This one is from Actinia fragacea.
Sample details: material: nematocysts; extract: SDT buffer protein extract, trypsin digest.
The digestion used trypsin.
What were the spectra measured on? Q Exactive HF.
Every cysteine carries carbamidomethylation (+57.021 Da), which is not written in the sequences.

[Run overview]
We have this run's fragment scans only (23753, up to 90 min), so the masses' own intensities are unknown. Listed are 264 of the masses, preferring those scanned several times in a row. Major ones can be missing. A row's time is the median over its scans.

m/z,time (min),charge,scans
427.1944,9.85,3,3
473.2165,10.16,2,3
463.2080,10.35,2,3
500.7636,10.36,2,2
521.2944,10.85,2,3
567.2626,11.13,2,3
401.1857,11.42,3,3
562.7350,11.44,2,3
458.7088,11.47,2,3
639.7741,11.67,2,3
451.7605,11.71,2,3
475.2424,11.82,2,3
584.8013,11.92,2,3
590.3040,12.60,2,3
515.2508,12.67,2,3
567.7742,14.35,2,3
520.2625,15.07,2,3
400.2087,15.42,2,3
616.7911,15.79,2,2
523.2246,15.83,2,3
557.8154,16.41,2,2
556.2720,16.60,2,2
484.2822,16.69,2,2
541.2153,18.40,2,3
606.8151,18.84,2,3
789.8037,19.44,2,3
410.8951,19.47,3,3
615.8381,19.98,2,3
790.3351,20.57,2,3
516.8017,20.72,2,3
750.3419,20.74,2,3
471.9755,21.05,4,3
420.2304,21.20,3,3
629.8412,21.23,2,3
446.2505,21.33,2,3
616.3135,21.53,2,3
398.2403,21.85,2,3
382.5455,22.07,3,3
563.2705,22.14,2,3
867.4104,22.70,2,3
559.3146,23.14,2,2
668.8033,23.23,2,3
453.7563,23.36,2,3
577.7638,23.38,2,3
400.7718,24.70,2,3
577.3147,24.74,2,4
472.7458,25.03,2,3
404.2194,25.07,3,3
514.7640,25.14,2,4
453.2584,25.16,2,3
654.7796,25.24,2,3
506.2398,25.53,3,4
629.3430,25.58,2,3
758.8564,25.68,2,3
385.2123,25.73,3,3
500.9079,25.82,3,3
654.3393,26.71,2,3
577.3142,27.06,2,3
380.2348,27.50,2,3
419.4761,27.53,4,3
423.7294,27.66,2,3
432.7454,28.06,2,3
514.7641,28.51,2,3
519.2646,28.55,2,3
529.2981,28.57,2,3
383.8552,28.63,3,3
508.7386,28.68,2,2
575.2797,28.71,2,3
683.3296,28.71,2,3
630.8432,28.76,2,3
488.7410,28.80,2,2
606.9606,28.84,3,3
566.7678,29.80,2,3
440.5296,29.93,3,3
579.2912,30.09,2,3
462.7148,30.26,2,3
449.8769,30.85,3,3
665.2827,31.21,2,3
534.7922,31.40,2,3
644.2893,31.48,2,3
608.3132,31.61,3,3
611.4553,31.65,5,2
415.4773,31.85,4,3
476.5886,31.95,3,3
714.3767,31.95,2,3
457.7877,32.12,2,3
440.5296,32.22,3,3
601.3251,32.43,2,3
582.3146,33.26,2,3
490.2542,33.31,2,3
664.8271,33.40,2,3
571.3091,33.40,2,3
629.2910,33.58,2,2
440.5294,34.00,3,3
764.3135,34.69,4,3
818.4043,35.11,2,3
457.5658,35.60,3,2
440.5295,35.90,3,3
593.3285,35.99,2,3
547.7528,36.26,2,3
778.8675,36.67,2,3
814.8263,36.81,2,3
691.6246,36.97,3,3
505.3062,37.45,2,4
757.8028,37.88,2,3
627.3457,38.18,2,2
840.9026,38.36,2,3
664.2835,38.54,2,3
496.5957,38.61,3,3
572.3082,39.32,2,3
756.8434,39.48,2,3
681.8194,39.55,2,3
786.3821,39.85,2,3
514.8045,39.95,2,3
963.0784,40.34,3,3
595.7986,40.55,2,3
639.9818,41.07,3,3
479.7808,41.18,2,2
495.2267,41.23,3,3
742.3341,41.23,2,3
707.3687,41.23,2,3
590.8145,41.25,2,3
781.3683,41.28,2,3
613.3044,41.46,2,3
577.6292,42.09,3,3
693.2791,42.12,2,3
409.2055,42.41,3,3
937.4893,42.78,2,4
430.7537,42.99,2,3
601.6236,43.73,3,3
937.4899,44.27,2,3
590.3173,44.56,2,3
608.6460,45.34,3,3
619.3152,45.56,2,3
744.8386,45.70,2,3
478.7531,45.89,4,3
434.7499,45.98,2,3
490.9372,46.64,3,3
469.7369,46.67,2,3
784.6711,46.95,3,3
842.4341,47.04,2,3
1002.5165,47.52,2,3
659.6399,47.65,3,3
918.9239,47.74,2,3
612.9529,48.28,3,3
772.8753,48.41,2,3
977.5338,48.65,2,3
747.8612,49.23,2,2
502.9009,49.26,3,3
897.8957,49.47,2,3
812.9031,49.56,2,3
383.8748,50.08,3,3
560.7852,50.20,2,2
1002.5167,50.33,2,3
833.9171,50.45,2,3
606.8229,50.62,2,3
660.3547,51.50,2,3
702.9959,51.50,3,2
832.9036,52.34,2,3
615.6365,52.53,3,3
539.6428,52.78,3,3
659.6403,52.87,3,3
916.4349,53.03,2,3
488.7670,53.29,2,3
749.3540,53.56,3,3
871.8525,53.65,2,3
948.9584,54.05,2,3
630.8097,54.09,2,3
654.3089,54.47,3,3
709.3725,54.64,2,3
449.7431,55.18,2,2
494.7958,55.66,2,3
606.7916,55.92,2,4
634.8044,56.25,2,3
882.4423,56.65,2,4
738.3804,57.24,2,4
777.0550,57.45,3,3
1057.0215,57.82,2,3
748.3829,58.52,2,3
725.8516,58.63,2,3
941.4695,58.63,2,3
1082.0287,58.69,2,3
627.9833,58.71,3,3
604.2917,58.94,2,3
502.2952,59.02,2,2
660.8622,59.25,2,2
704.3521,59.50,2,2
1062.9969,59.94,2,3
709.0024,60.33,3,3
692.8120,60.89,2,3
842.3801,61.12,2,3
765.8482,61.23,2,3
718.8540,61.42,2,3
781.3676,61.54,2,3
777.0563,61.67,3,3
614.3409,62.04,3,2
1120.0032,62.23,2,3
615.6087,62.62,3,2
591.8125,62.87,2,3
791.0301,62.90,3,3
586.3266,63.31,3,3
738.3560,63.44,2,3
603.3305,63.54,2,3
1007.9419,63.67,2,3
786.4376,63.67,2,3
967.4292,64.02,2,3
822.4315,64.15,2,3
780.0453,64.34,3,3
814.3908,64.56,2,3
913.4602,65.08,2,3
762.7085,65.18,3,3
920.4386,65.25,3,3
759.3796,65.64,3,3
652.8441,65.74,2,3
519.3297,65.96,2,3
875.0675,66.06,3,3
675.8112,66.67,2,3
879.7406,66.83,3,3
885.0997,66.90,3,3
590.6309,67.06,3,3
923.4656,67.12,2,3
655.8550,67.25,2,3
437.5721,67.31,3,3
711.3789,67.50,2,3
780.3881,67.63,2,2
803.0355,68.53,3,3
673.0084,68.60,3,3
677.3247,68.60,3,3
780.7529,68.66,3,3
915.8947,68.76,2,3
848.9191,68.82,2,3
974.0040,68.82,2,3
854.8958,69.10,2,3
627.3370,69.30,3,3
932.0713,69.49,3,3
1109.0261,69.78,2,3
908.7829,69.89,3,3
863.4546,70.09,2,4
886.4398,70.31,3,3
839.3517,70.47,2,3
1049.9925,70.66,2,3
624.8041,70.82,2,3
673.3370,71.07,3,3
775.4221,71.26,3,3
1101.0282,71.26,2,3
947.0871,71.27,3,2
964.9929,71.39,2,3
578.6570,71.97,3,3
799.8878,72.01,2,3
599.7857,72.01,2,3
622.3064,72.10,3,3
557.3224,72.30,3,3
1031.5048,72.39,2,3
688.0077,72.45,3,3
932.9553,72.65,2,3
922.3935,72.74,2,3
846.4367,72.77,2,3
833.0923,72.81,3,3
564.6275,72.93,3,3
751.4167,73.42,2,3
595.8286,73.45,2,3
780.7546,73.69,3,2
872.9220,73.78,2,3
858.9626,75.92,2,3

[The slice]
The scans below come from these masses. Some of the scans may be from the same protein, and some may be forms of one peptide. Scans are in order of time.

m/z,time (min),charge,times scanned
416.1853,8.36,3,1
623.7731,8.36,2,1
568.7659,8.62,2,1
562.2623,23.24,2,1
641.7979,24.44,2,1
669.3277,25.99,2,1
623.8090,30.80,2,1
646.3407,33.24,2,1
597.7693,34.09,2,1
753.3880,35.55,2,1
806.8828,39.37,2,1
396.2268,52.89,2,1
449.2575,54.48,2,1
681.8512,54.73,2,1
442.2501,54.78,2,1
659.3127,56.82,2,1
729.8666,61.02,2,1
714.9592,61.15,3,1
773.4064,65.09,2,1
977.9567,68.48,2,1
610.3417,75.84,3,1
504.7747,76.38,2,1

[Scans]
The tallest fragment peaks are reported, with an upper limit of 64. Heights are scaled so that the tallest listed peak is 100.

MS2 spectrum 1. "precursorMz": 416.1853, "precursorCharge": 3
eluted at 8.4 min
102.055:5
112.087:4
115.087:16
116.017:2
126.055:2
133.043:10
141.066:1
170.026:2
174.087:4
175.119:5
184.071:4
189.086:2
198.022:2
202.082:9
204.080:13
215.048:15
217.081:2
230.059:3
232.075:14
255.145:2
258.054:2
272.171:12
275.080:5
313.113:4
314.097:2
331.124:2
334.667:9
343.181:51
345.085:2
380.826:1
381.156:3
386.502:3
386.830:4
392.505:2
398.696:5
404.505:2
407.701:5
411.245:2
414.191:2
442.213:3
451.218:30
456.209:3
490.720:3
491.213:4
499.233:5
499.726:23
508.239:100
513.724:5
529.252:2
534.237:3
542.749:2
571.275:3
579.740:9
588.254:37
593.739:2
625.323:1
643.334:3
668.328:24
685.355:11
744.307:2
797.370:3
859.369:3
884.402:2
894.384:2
Explained peaks: y1 175.119, y2 272.171, y5 685.355, y5++ 343.181, y6++ 407.701, y7++ 451.218, y8++ 508.239, y9++ 588.254, y9+++ 392.505, b2 232.075, y2-NH3 255.145, y3-NH3 411.245, y4-NH3 571.275, y5-NH3 668.328, y5-NH3++ 334.667, y6-NH3 797.370, y6-H2O++ 398.696, y7-NH3 884.402, y7-H2O++ 442.213, y8-H2O++ 499.233, y8-NH3++ 499.726, y9-NH3++ 579.740, a2 204.080, internal NS-CO 174.087, internal NS-H2O 184.071, internal SE-CO 189.086, internal NS 202.082, internal SE 217.081, internal CN 275.080, internal NSE-H2O 313.113, internal NSE 331.124, internal PCR 414.191, imm. E 102.055, imm. R-NH3 112.087, imm. C(cam) 133.043
Hits:
- ACNSEPCRPR - 0.99

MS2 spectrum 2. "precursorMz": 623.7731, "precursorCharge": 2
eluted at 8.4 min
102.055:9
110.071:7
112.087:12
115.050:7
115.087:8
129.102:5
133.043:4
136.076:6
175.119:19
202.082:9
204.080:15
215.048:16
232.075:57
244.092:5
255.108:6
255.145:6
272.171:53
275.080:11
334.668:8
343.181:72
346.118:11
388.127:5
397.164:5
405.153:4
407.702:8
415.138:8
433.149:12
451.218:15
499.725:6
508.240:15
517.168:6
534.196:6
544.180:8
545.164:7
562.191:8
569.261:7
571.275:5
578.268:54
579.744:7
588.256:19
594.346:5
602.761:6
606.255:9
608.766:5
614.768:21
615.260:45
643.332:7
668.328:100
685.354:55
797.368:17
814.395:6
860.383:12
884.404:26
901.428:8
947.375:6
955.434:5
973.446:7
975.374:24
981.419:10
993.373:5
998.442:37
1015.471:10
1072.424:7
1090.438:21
Same neutral mass as scan 1, in a different charge state and at about the same time. The peaks in common include that scan's y1, y2, y5, y5++, y6++, y7++, y8++ and y9++.
Explained peaks: y1 175.119, y2 272.171, y5 685.354, y5++ 343.181, y6 814.395, y6++ 407.702, y7 901.428, y7++ 451.218, y8 1015.471, y8++ 508.240, y9++ 588.256, b2 232.075, b3 346.118, b4 433.149, b5 562.191, b8 975.374, b9 1072.424, y2-NH3 255.145, y4-NH3 571.275, y5-NH3 668.328, y5-NH3++ 334.668, y6-NH3 797.368, y7-NH3 884.404, y8-NH3 998.442, y8-NH3++ 499.725, y9-NH3++ 579.744, b4-H2O 415.138, b5-H2O 544.180, b5-NH3 545.164, a2 204.080, a4 405.153, a5 534.196, a8 947.375, precursor-H2O++ 614.768, precursor-NH3++ 615.260, internal NS 202.082, internal CN 275.080, imm. E 102.055, imm. R-NH3 112.087, imm. C(cam) 133.043
Hits:
- ACNSEPCRPR - 0.99

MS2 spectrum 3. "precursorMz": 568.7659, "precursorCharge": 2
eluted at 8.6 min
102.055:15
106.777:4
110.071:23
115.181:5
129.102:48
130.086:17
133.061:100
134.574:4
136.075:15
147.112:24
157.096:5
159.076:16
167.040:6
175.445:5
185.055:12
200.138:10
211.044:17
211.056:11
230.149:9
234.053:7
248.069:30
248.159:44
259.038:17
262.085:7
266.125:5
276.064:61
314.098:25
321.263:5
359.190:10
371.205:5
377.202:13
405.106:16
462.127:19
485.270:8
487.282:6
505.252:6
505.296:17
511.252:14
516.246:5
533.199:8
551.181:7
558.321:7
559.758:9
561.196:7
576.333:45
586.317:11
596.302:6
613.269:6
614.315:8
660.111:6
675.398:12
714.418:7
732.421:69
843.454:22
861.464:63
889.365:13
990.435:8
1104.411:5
Explained peaks: y1 147.112, y2 248.159, y3 377.202, y4 505.296, y5 576.333, y6 675.398, y7 732.421, y8 861.464, y9++ 511.252, b2 276.064, b3 405.106, b4 462.127, b5 561.196, b8 889.365, y1-H2O 129.102, y1-NH3 130.086, y2-H2O 230.149, y3-H2O 359.190, y4-H2O 487.282, y5-H2O 558.321, y7-H2O 714.418, y8-H2O 843.454, a2 248.069, a5 533.199, precursor-H2O++ 559.758, internal GV 157.096, internal AK 200.138, imm. E 102.055
Hits:
- DCEGVAKETK - 0.99

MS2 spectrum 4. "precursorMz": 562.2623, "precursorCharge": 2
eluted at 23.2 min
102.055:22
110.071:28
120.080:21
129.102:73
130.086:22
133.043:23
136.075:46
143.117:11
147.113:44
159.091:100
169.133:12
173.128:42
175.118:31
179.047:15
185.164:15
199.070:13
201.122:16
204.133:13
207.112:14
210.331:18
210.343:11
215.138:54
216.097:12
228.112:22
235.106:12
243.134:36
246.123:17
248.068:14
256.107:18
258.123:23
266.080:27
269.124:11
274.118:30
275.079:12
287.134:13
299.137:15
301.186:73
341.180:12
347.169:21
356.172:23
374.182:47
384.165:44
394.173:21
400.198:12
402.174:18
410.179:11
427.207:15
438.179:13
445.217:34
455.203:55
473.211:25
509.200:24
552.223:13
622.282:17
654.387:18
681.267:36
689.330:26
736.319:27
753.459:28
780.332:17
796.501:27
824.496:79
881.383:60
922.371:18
Explained peaks: y1 147.113, y3 438.179, y4 552.223, y5 681.267, y6 780.332, y7 881.383, b2 243.134, y1-H2O 129.102, y1-NH3 130.086, a2 215.138, imm. E 102.055, imm. C(cam) 133.043
Hits:
- LETVENCMK - 0.99

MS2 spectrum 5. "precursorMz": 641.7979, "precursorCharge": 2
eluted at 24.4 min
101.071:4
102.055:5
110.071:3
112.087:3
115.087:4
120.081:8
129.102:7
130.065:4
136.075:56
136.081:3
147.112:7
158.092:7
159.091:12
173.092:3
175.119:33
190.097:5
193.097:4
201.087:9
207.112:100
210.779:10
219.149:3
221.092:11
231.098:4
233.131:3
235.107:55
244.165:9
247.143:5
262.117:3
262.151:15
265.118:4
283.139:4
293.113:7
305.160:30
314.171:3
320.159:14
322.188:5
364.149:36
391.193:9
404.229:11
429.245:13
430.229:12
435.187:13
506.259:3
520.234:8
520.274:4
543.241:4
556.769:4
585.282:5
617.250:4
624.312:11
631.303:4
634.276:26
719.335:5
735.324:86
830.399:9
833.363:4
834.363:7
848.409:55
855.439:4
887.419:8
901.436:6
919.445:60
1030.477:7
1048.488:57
Explained peaks: y1 175.119, y2 262.151, y3 391.193, y4 520.234, y5 634.276, y6 735.324, y7 848.409, y8 919.445, y9 1048.488, b2 235.107, b3 364.149, b4 435.187, y1-NH3 158.092, y5-NH3 617.250, y7-H2O 830.399, y8-H2O 901.436, y9-H2O 1030.477, b6-H2O 631.303, a2 207.112, internal EA-CO 173.092, internal EA 201.087, internal YE-CO 265.118, internal YE 293.113, internal EAL 314.171, imm. E 102.055, imm. R-NH3 112.087, imm. Y 136.075
Hits:
- AYEALTNEESR - 0.99

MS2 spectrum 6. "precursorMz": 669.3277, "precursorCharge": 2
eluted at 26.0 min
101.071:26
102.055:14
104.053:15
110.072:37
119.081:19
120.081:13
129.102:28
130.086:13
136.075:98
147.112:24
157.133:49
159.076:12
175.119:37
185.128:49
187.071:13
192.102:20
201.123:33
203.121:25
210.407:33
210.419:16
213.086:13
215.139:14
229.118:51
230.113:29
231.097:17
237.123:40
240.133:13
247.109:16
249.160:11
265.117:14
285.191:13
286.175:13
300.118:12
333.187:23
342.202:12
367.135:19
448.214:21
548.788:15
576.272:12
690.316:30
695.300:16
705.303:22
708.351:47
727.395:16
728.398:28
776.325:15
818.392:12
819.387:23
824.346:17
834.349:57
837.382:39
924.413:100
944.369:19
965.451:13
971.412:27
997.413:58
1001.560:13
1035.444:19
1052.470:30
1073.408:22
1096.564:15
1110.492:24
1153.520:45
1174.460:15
Explained peaks: y1 175.119, y3 333.187, y4 448.214, y5 576.272, y6 690.316, y7 837.382, y8 924.413, y9 1052.470, y10 1153.520, b2 185.128, b3 286.175, y9-NH3 1035.444, a2 157.133, imm. Q 101.071, imm. F 120.081
Hits:
- ALTQSFNQDASR - 0.99

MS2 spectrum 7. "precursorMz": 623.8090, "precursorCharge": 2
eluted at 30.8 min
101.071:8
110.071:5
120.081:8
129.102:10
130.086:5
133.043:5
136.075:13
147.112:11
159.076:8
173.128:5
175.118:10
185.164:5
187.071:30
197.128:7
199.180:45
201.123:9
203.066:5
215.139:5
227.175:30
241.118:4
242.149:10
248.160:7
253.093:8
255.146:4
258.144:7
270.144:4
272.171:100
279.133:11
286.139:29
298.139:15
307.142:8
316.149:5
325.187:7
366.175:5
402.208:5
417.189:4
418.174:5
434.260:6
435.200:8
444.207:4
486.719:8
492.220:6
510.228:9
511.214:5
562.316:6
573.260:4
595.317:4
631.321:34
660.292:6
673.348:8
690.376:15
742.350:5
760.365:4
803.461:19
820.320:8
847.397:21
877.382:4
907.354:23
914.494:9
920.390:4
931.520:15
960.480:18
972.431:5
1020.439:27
Explained peaks: y1 175.118, y2 272.171, y5 573.260, y6 660.292, y7 820.320, y8 907.354, y9 1020.439, b2 227.175, y2-NH3 255.146, a2 199.180, imm. C(cam) 133.043
Hits:
- IILSCSGEDPR - 0.99
Apparently also in the isolation window: DSIQIQQSVTK, 2+, precursor 623.84. Ions: y1 147.112, b2 203.066, y2 248.160, b3 316.149, y4 434.260, b4 444.207, y5 562.316, y6 690.376, y7 803.461, y8 931.520

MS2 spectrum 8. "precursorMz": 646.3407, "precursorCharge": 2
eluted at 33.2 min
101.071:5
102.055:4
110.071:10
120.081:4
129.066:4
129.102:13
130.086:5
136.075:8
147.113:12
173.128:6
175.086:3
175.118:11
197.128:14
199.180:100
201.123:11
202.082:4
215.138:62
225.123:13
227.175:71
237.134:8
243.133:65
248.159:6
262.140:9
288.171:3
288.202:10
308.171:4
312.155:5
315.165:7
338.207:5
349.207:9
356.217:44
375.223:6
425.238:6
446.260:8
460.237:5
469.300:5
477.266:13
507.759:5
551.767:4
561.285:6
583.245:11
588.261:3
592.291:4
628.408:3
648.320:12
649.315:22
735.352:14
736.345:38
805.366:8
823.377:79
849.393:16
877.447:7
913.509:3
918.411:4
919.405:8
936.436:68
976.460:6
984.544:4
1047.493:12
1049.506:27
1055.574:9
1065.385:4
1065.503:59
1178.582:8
Explained peaks: y1 147.113, y2 248.159, y3 349.207, y4 477.266, y5 592.291, y6 649.315, y7 736.345, y8 823.377, y10 1065.503, y11 1178.582, b2 227.175, b3 356.217, b4 469.300, y1-H2O 129.102, y1-NH3 130.086, y4-NH3 460.237, y8-H2O 805.366, y10-H2O 1047.493, b3-H2O 338.207, a2 199.180, internal LS-CO 173.128, internal LS 201.123, internal LE-CO 215.138, internal LE-H2O 225.123, internal LE 243.133, imm. Q 101.071, imm. E 102.055
Hits:
- LLELSSGDQTTK - 0.99

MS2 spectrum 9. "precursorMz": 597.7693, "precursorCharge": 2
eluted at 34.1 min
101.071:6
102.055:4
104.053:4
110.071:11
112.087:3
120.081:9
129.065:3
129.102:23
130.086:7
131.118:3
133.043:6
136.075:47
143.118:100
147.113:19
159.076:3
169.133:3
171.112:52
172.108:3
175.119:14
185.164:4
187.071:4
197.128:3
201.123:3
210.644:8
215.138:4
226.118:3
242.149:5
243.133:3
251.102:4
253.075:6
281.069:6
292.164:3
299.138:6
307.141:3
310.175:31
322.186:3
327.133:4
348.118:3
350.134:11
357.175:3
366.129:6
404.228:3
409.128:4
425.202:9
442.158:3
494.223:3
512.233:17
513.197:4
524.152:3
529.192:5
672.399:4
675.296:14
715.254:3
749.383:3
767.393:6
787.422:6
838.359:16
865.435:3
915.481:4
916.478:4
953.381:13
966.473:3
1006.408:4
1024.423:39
Explained peaks: y1 147.113, y2 310.175, y3 425.202, y4 512.233, y5 675.296, y6 838.359, y7 953.381, y8 1024.423, b2 171.112, b3 242.149, b4 357.175, y1-H2O 129.102, y1-NH3 130.086, y2-H2O 292.164, y4-H2O 494.223, y8-H2O 1006.408, a2 143.118, internal AD-CO 159.076, internal AD 187.071, internal YS 251.102, internal YY-CO 299.138, internal YY 327.133, internal YSD-H2O 348.118, internal ADY 350.134, internal YSD 366.129, internal DYY 442.158, internal ADYY 513.197, internal DYYS 529.192, imm. Y 136.075
Hits:
- AVADYYSDYK - 0.99

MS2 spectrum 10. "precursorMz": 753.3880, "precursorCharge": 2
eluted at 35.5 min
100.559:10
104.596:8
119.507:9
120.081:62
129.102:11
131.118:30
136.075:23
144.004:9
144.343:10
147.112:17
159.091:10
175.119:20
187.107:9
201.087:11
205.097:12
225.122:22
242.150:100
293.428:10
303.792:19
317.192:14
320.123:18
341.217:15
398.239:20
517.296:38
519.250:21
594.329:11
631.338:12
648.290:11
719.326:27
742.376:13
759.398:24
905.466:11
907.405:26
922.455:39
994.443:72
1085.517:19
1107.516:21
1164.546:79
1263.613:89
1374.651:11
Explained peaks: y1 175.119, y3 317.192, y5 519.250, y6 648.290, y7 719.326, y9 907.405, y10 994.443, y11 1107.516, y12 1164.546, y13 1263.613, b2 242.150, b3 341.217, b4 398.239, y14-NH3 1374.651, b2-NH3 225.122, internal AE 201.087
Hits:
- IQVGLSSTAESDAAR via the M+1 peak - 0.99

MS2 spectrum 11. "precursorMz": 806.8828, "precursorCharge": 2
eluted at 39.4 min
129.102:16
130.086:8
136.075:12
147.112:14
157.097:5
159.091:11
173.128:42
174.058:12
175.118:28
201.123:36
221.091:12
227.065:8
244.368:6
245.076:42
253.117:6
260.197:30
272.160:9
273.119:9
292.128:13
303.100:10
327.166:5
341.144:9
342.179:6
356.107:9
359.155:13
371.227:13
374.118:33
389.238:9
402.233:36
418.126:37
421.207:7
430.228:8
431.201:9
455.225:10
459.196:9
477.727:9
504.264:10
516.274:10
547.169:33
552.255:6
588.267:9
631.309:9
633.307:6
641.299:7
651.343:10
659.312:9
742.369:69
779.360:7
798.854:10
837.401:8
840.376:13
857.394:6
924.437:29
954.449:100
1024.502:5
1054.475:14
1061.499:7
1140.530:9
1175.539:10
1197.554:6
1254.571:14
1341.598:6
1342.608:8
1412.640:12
Explained peaks: y1 147.112, y4 402.233, y5 516.274, y7 742.369, y8 857.394, y9 954.449, y9++ 477.727, y10 1140.530, y11 1197.554, y12 1254.571, y13 1341.598, y14 1412.640, b2 201.123, b3 272.160, b7 659.312, y1-H2O 129.102, y1-NH3 130.086, y8-NH3 840.376, b6-H2O 455.225, b7-H2O 641.299, a2 173.128, internal ASGG 273.119, internal PEN 341.144, imm. W 159.091, y13 isotope 1342.608
Hits:
- TVASGGWPDPENPSAK - 0.99
Apparently also in the isolation window: GYAFNHSADFETVR, 2+, precursor 807.37. Ions: y1 175.118, b2 221.091, b3 292.128, y5 651.343, y8 924.437, y9 1061.499, y10 1175.539

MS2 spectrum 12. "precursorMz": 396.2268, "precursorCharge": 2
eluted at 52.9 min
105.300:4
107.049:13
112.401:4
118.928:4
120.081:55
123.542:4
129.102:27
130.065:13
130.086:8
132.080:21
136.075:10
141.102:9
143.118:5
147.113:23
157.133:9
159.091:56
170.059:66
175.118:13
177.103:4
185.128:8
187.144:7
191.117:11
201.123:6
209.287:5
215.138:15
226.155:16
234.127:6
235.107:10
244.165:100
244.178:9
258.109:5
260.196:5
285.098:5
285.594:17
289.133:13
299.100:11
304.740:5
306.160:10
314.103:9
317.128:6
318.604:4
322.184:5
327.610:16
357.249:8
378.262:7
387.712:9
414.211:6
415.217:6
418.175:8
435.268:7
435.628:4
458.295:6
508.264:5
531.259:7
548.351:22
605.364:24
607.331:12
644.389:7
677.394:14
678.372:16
Explained peaks: -
Hits: unidentified

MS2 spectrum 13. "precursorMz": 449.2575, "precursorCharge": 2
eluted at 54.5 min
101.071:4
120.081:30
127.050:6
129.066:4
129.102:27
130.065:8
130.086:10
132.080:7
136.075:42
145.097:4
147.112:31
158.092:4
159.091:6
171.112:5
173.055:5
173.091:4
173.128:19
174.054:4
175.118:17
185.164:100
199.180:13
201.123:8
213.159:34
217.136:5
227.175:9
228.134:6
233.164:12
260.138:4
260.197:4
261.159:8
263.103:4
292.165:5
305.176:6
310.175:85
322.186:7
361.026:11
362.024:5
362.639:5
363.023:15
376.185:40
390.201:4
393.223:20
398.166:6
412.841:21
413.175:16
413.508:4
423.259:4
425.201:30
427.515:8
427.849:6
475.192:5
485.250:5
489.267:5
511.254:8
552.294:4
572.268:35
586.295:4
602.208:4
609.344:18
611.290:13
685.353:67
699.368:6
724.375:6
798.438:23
Explained peaks: y1 147.112, y2 310.175, y3 425.201, y4 572.268, y5 685.353, y6 798.438, b2 213.159, y1-H2O 129.102, y1-NH3 130.086, y2-H2O 292.165, a2 185.164, internal LL-CO 199.180, internal LL 227.175, internal LF-CO 233.164, internal LF 261.159, internal FD 263.103, internal LFD 376.185, internal LLFD 489.267, imm. F 120.081, imm. Y 136.075
Hits:
- VLLFDYK - 0.99

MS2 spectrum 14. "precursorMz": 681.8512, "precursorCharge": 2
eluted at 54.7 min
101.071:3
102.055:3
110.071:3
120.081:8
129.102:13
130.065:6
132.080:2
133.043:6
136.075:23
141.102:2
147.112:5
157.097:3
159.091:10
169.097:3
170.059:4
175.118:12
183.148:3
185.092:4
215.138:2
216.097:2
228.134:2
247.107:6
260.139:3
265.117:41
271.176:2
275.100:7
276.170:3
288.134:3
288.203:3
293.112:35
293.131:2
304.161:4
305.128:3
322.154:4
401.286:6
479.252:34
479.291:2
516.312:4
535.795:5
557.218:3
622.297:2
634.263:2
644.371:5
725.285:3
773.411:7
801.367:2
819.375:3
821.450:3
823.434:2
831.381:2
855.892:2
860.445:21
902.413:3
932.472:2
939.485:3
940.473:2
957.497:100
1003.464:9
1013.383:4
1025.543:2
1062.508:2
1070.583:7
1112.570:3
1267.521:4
Explained peaks: y1 175.118, y2 288.203, y3 401.286, y4 516.312, y5 644.371, y6 773.411, y7 860.445, y8 957.497, y8++ 479.252, y9 1070.583, y9++ 535.795, b2 293.112, y2-NH3 271.176, y8-H2O 939.485, y8-NH3 940.473, b2-H2O 275.100, a1 102.055, a2 265.117, internal PS-CO 157.097, internal PS 185.092, internal PSEQD 557.218, imm. Q 101.071, imm. Y 136.075
Hits:
- EYLPSEQDLLR - 0.99

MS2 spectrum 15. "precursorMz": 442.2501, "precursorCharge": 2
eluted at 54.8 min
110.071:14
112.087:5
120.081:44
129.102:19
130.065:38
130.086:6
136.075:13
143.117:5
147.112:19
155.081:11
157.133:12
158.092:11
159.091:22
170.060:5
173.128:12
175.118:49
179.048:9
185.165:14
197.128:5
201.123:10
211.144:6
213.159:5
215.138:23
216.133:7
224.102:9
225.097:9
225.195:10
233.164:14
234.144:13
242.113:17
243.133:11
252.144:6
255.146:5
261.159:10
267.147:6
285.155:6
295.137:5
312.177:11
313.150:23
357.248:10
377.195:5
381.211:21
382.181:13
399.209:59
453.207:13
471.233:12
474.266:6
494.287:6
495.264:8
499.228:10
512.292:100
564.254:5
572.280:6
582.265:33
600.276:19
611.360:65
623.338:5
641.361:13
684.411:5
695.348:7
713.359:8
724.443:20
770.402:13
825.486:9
Explained peaks: y1 147.112, y2 234.144, y3 381.211, y5 641.361, y6 770.402, b2 243.133, y1-H2O 129.102, y1-NH3 130.086, y2-H2O 216.133, y5-H2O++ 312.177, y6-NH3++ 377.195, a2 215.138, imm. F 120.081
Hits:
- IEFIFSK - 0.95

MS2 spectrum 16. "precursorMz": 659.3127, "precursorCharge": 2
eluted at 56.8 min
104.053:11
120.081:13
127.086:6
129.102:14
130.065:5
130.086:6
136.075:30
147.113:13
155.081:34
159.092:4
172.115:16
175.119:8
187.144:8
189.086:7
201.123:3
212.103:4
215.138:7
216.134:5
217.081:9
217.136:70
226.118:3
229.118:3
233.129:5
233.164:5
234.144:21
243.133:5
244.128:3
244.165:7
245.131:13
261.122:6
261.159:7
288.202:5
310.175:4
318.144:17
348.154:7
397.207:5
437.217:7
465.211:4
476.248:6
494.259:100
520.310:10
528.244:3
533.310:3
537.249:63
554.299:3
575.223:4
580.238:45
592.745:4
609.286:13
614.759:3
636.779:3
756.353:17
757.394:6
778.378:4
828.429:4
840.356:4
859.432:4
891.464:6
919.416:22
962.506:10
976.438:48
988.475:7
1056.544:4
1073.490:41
Explained peaks: y1 147.113, y2 234.144, y3 397.207, y4 494.259, y5 609.286, y6 756.353, y7 919.416, y8 976.438, y9 1073.490, y9++ 537.249, b2 245.131, y1-H2O 129.102, y1-NH3 130.086, y2-H2O 216.134, y4-H2O 476.248, y9-H2O++ 528.244, a2 217.136, internal PG-CO 127.086, internal PG 155.081, internal PY-CO 233.129, internal PY 261.122, internal PGY 318.144, internal PYS 348.154, internal PGYF 465.211, internal PGYFD 580.238, imm. M 104.053, imm. F 120.081, imm. Y 136.075
Hits:
- MLPGYFDPYSK - 0.99

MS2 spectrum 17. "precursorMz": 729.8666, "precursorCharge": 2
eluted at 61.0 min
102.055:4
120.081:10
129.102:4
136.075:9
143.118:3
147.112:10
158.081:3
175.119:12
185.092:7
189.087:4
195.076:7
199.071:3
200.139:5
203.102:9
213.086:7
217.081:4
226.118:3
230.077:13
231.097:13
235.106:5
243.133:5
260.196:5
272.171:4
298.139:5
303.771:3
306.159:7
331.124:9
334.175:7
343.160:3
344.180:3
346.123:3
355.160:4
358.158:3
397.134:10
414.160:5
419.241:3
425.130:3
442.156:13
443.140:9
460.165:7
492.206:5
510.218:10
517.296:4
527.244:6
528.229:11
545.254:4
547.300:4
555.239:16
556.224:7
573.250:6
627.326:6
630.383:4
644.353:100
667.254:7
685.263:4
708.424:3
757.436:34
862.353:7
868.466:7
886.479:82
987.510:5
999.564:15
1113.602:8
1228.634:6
Explained peaks: -
Hits: not identified

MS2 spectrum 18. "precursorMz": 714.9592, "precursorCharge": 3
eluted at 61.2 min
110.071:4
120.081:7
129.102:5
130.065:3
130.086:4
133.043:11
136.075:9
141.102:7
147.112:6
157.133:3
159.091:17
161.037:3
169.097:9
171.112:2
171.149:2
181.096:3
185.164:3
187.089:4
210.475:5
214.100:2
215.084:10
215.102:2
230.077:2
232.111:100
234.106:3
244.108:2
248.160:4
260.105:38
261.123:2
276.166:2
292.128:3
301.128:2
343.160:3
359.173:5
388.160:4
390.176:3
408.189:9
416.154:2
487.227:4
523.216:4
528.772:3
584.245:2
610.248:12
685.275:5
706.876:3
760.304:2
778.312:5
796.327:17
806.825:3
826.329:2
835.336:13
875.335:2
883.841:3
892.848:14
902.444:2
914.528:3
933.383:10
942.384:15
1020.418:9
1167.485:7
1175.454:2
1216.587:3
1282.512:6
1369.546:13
Explained peaks: y1 147.112, y2 248.160, y3 408.189, y4 523.216, y5 610.248, y6 796.327, y7 933.383, y8 1020.418, y9 1167.485, y9++ 584.245, y10 1282.512, y11 1369.546, y11++ 685.275, y12++ 778.312, y13++ 806.825, y14++ 835.336, y15++ 892.848, y16++ 942.384, b2 260.105, b3 359.173, y1-H2O 129.102, y1-NH3 130.086, y3-H2O 390.176, y14-H2O++ 826.329, y15-H2O++ 883.841, a1 133.043, a2 232.111, internal VD 215.102, internal DGG 230.077, internal GW 244.108, internal GGW 301.128, internal GGWS 388.160, internal DGGW 416.154, imm. H 110.071, imm. F 120.081, imm. W 159.091
Hits:
- CVVDGGWSDFSHWSDCTK - 0.99

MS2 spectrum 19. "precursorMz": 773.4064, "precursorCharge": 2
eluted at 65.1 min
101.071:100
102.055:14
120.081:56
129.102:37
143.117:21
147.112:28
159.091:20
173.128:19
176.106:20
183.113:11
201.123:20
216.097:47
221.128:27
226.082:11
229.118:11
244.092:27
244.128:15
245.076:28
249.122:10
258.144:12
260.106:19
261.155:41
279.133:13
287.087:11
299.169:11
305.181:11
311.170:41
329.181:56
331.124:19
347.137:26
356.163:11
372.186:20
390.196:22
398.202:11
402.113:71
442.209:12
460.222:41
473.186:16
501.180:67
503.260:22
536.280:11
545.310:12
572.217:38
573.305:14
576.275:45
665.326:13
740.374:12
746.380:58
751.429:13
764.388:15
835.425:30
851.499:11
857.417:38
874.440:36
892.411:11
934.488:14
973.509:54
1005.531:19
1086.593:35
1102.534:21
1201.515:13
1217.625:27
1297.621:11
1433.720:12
Explained peaks: y1 147.112, y2 261.155, y3 390.196, y4 576.275, y6 746.380, y7 874.440, y8 973.509, y9 1086.593, y10 1217.625, b2 201.123, b3 329.181, b4 460.222, b5 573.305, y1-H2O 129.102, y2-NH3 244.128, y3-H2O 372.186, y7-NH3 857.417, b2-H2O 183.113, b3-H2O 311.170, b4-H2O 442.209, a2 173.128, a5 545.310, internal SQ 216.097, internal EN-H2O 226.082, internal EN 244.092, internal QM 260.106, internal QGL 299.169, internal SQM 347.137, imm. Q 101.071, imm. E 102.055, imm. W 159.091
Hits:
- ISQMLVQGLWENK - 0.99
Apparently also in the isolation window: EKASLQNEGDELAVAVENFQK, 3+, precursor 773.72. Ions: b2 258.144, y4 536.280, y5 665.326, y6 764.388, y7 835.425, y9 1005.531

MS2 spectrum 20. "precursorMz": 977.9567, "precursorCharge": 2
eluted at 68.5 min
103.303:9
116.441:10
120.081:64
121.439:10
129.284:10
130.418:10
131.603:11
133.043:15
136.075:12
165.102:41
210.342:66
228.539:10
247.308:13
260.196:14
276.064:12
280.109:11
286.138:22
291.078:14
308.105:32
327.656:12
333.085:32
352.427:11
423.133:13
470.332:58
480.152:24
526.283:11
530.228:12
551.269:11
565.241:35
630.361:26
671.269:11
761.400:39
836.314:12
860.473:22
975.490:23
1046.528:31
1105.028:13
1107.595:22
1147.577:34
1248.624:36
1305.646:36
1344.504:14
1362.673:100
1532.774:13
Explained peaks: y2 260.196, y4 470.332, y5 630.361, y6 761.400, y7 860.473, y8 975.490, y9 1046.528, y10 1147.577, y11 1248.624, y12 1305.646, y13 1362.673, y15 1532.774, b2 308.105, b3 423.133, b4 480.152, a2 280.109, internal CD 276.064, internal DGL 286.138, internal CDG 333.085, imm. F 120.081, imm. C(cam) 133.043
Hits:
- FCDGLGGTTADVMCPILK - 0.99

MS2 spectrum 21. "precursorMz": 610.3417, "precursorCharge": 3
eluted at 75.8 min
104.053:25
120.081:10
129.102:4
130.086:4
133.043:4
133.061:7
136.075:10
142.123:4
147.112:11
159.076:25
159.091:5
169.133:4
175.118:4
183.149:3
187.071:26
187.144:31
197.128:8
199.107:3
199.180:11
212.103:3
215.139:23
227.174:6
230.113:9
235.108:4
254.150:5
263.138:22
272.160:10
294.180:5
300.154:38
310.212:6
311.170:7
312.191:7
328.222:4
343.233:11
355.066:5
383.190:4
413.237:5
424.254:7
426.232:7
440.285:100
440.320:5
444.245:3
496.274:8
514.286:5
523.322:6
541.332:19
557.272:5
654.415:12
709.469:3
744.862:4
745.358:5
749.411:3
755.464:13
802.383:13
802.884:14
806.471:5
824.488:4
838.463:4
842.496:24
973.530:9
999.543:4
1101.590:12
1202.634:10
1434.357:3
Explained peaks: y1 147.112, y3 343.233, y4 440.285, y5 541.332, y6 654.415, y7 755.464, y8 842.496, y9 973.530, y11 1101.590, y12 1202.634, b2 187.071, b3 300.154, b4 413.237, b5 514.286, y1-H2O 129.102, y1-NH3 130.086, y5-H2O 523.322, y8-H2O 824.488, b5-H2O 496.274, b9-H2O 838.463, a2 159.076, a3 272.160, internal PV-CO 169.133, internal LT-CO 187.144, internal PV 197.128, internal TP 199.107, internal IL-CO 199.180, internal TGA-H2O 212.103, internal LT 215.139, internal IL 227.174, internal TGA 230.113, internal PPV 294.180, internal ILT-H2O 310.212, internal LTP 312.191, internal ILT 328.222, imm. M 104.053
Hits:
- DAILTITGAMSTLTPPVK - 0.99

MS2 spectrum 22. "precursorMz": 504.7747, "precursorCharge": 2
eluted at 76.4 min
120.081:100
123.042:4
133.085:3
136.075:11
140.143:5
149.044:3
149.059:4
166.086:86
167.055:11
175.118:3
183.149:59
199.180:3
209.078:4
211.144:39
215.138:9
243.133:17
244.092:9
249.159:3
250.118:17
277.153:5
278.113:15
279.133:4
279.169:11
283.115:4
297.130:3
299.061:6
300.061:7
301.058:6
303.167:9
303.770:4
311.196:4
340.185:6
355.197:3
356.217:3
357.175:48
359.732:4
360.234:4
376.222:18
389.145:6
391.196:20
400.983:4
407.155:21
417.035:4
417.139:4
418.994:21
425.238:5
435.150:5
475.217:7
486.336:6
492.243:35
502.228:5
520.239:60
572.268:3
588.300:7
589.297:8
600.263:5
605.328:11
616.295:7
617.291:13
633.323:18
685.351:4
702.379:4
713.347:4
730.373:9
Explained peaks: y1 166.086, y2 279.169, y3 376.222, b2 243.133, b3 357.175, b4 520.239, b5 633.323, b6 730.373, b4-H2O 502.228, b5-NH3 616.295, b6-NH3 713.347, a2 215.138, a4 492.243, a5 605.328, a6 702.379, internal IP-CO 183.149, internal IP 211.144, internal EN 244.092, internal YI-CO 249.159, internal NY-CO 250.118, internal YI 277.153, internal NY 278.113, internal ENY-H2O 389.145, internal NYI 391.196, internal ENY 407.155, imm. F 120.081, imm. Y 136.075
Hits:
- IENYIPIF - 0.99

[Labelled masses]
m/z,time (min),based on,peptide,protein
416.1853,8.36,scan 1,ACNSEPCRPR,A disintegrin and metalloproteinase with thrombospondin motifs adt-2-like (A0A6P8H0I0)
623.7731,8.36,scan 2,ACNSEPCRPR,A disintegrin and metalloproteinase with thrombospondin motifs adt-2-like (A0A6P8H0I0)
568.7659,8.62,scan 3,DCEGVAKETK,A disintegrin and metalloproteinase with thrombospondin motifs adt-2-like (A0A6P8H0I0)
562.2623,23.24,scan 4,LETVENCMK,Translocation protein SEC63 homolog (A0A6P8HC20)
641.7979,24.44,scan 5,AYEALTNEESR,Translocation protein SEC63 homolog (A0A6P8HC20)
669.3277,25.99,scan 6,ALTQSFNQDASR,Uncharacterized protein LOC116307413 (A0A6P8J6K9)
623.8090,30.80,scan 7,IILSCSGEDPR,Tripartite motif-containing protein 3-like (A0A6P8IEE5)
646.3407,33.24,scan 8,LLELSSGDQTTK,Tripartite motif-containing protein 3-like (A0A6P8IEE5)
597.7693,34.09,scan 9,AVADYYSDYK,V-type proton ATPase subunit (A0A6P8ICU1)
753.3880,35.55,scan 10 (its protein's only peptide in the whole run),IQVGLSSTAESDAAR via the M+1 peak,Conserved oligomeric Golgi complex subunit 4 (A0A6P8HDE6) (rests on one peptide)
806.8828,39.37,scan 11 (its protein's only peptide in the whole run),TVASGGWPDPENPSAK,Dynactin subunit 4 (A0A6P8J7X7) (rests on one peptide)
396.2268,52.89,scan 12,unknown,-
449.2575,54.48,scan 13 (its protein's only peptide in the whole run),VLLFDYK,B-cell lymphoma 3 protein-like (A0A6P8HYP4) (rests on one peptide)
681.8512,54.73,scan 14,EYLPSEQDLLR,Guanine nucleotide-binding protein G(s) subunit alpha (A0A6P8HSU1)
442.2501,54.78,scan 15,IEFIFSK,Uncharacterized protein LOC116307413 (A0A6P8J6K9)
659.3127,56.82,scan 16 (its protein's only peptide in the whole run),MLPGYFDPYSK,Procollagen galactosyltransferase 1-like isoform X1 (A0A6P8I210) (rests on one peptide)
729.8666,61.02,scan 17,unknown,-
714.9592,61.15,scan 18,CVVDGGWSDFSHWSDCTK,A disintegrin and metalloproteinase with thrombospondin motifs adt-2-like (A0A6P8H0I0)
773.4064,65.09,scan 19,ISQMLVQGLWENK,Translocation protein SEC63 homolog (A0A6P8HC20)
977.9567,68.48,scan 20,FCDGLGGTTADVMCPILK,V-type proton ATPase subunit (A0A6P8ICU1)
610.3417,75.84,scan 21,DAILTITGAMSTLTPPVK,Guanine nucleotide-binding protein G(s) subunit alpha (A0A6P8HSU1)
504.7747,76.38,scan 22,IENYIPIF,V-type proton ATPase subunit (A0A6P8ICU1)

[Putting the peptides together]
- Scans 1, 2, 3 and 18: 3 peptides of A disintegrin and metalloproteinase with thrombospondin motifs adt-2-like (LOC116287402, A0A6P8H0I0, Actinia tenebrosa). These scans cover residues 170-187 and 211-230 of its 344 residues.
- Scans 4, 5 and 19: 3 peptides of Translocation protein SEC63 homolog (LOC116287682, A0A6P8HC20, Actinia tenebrosa). These scans cover residues 151-161 and 362-383 of its 760 residues.
- Scans 6 and 15: 2 peptides of Uncharacterized protein LOC116307413 (LOC116307413, A0A6P8J6K9, Actinia tenebrosa). These scans cover residues 914-920 and 1169-1180 of its 1621 residues.
- Scans 7 and 8: 2 peptides of Tripartite motif-containing protein 3-like (LOC116300449, A0A6P8IEE5, Actinia tenebrosa). These scans cover residues 84-95 and 386-396 of its 545 residues.
- Scans 9, 20 and 22: 3 peptides of V-type proton ATPase subunit (LOC116298572, A0A6P8ICU1, Actinia tenebrosa). These scans cover residues 202-219, 272-281 and 350-357 of its 357 residues.
- Scans 14 and 21: 2 peptides of Guanine nucleotide-binding protein G(s) subunit alpha (LOC116292545, A0A6P8HSU1, Actinia tenebrosa). These scans cover residues 84-101 and 172-182 of its 377 residues.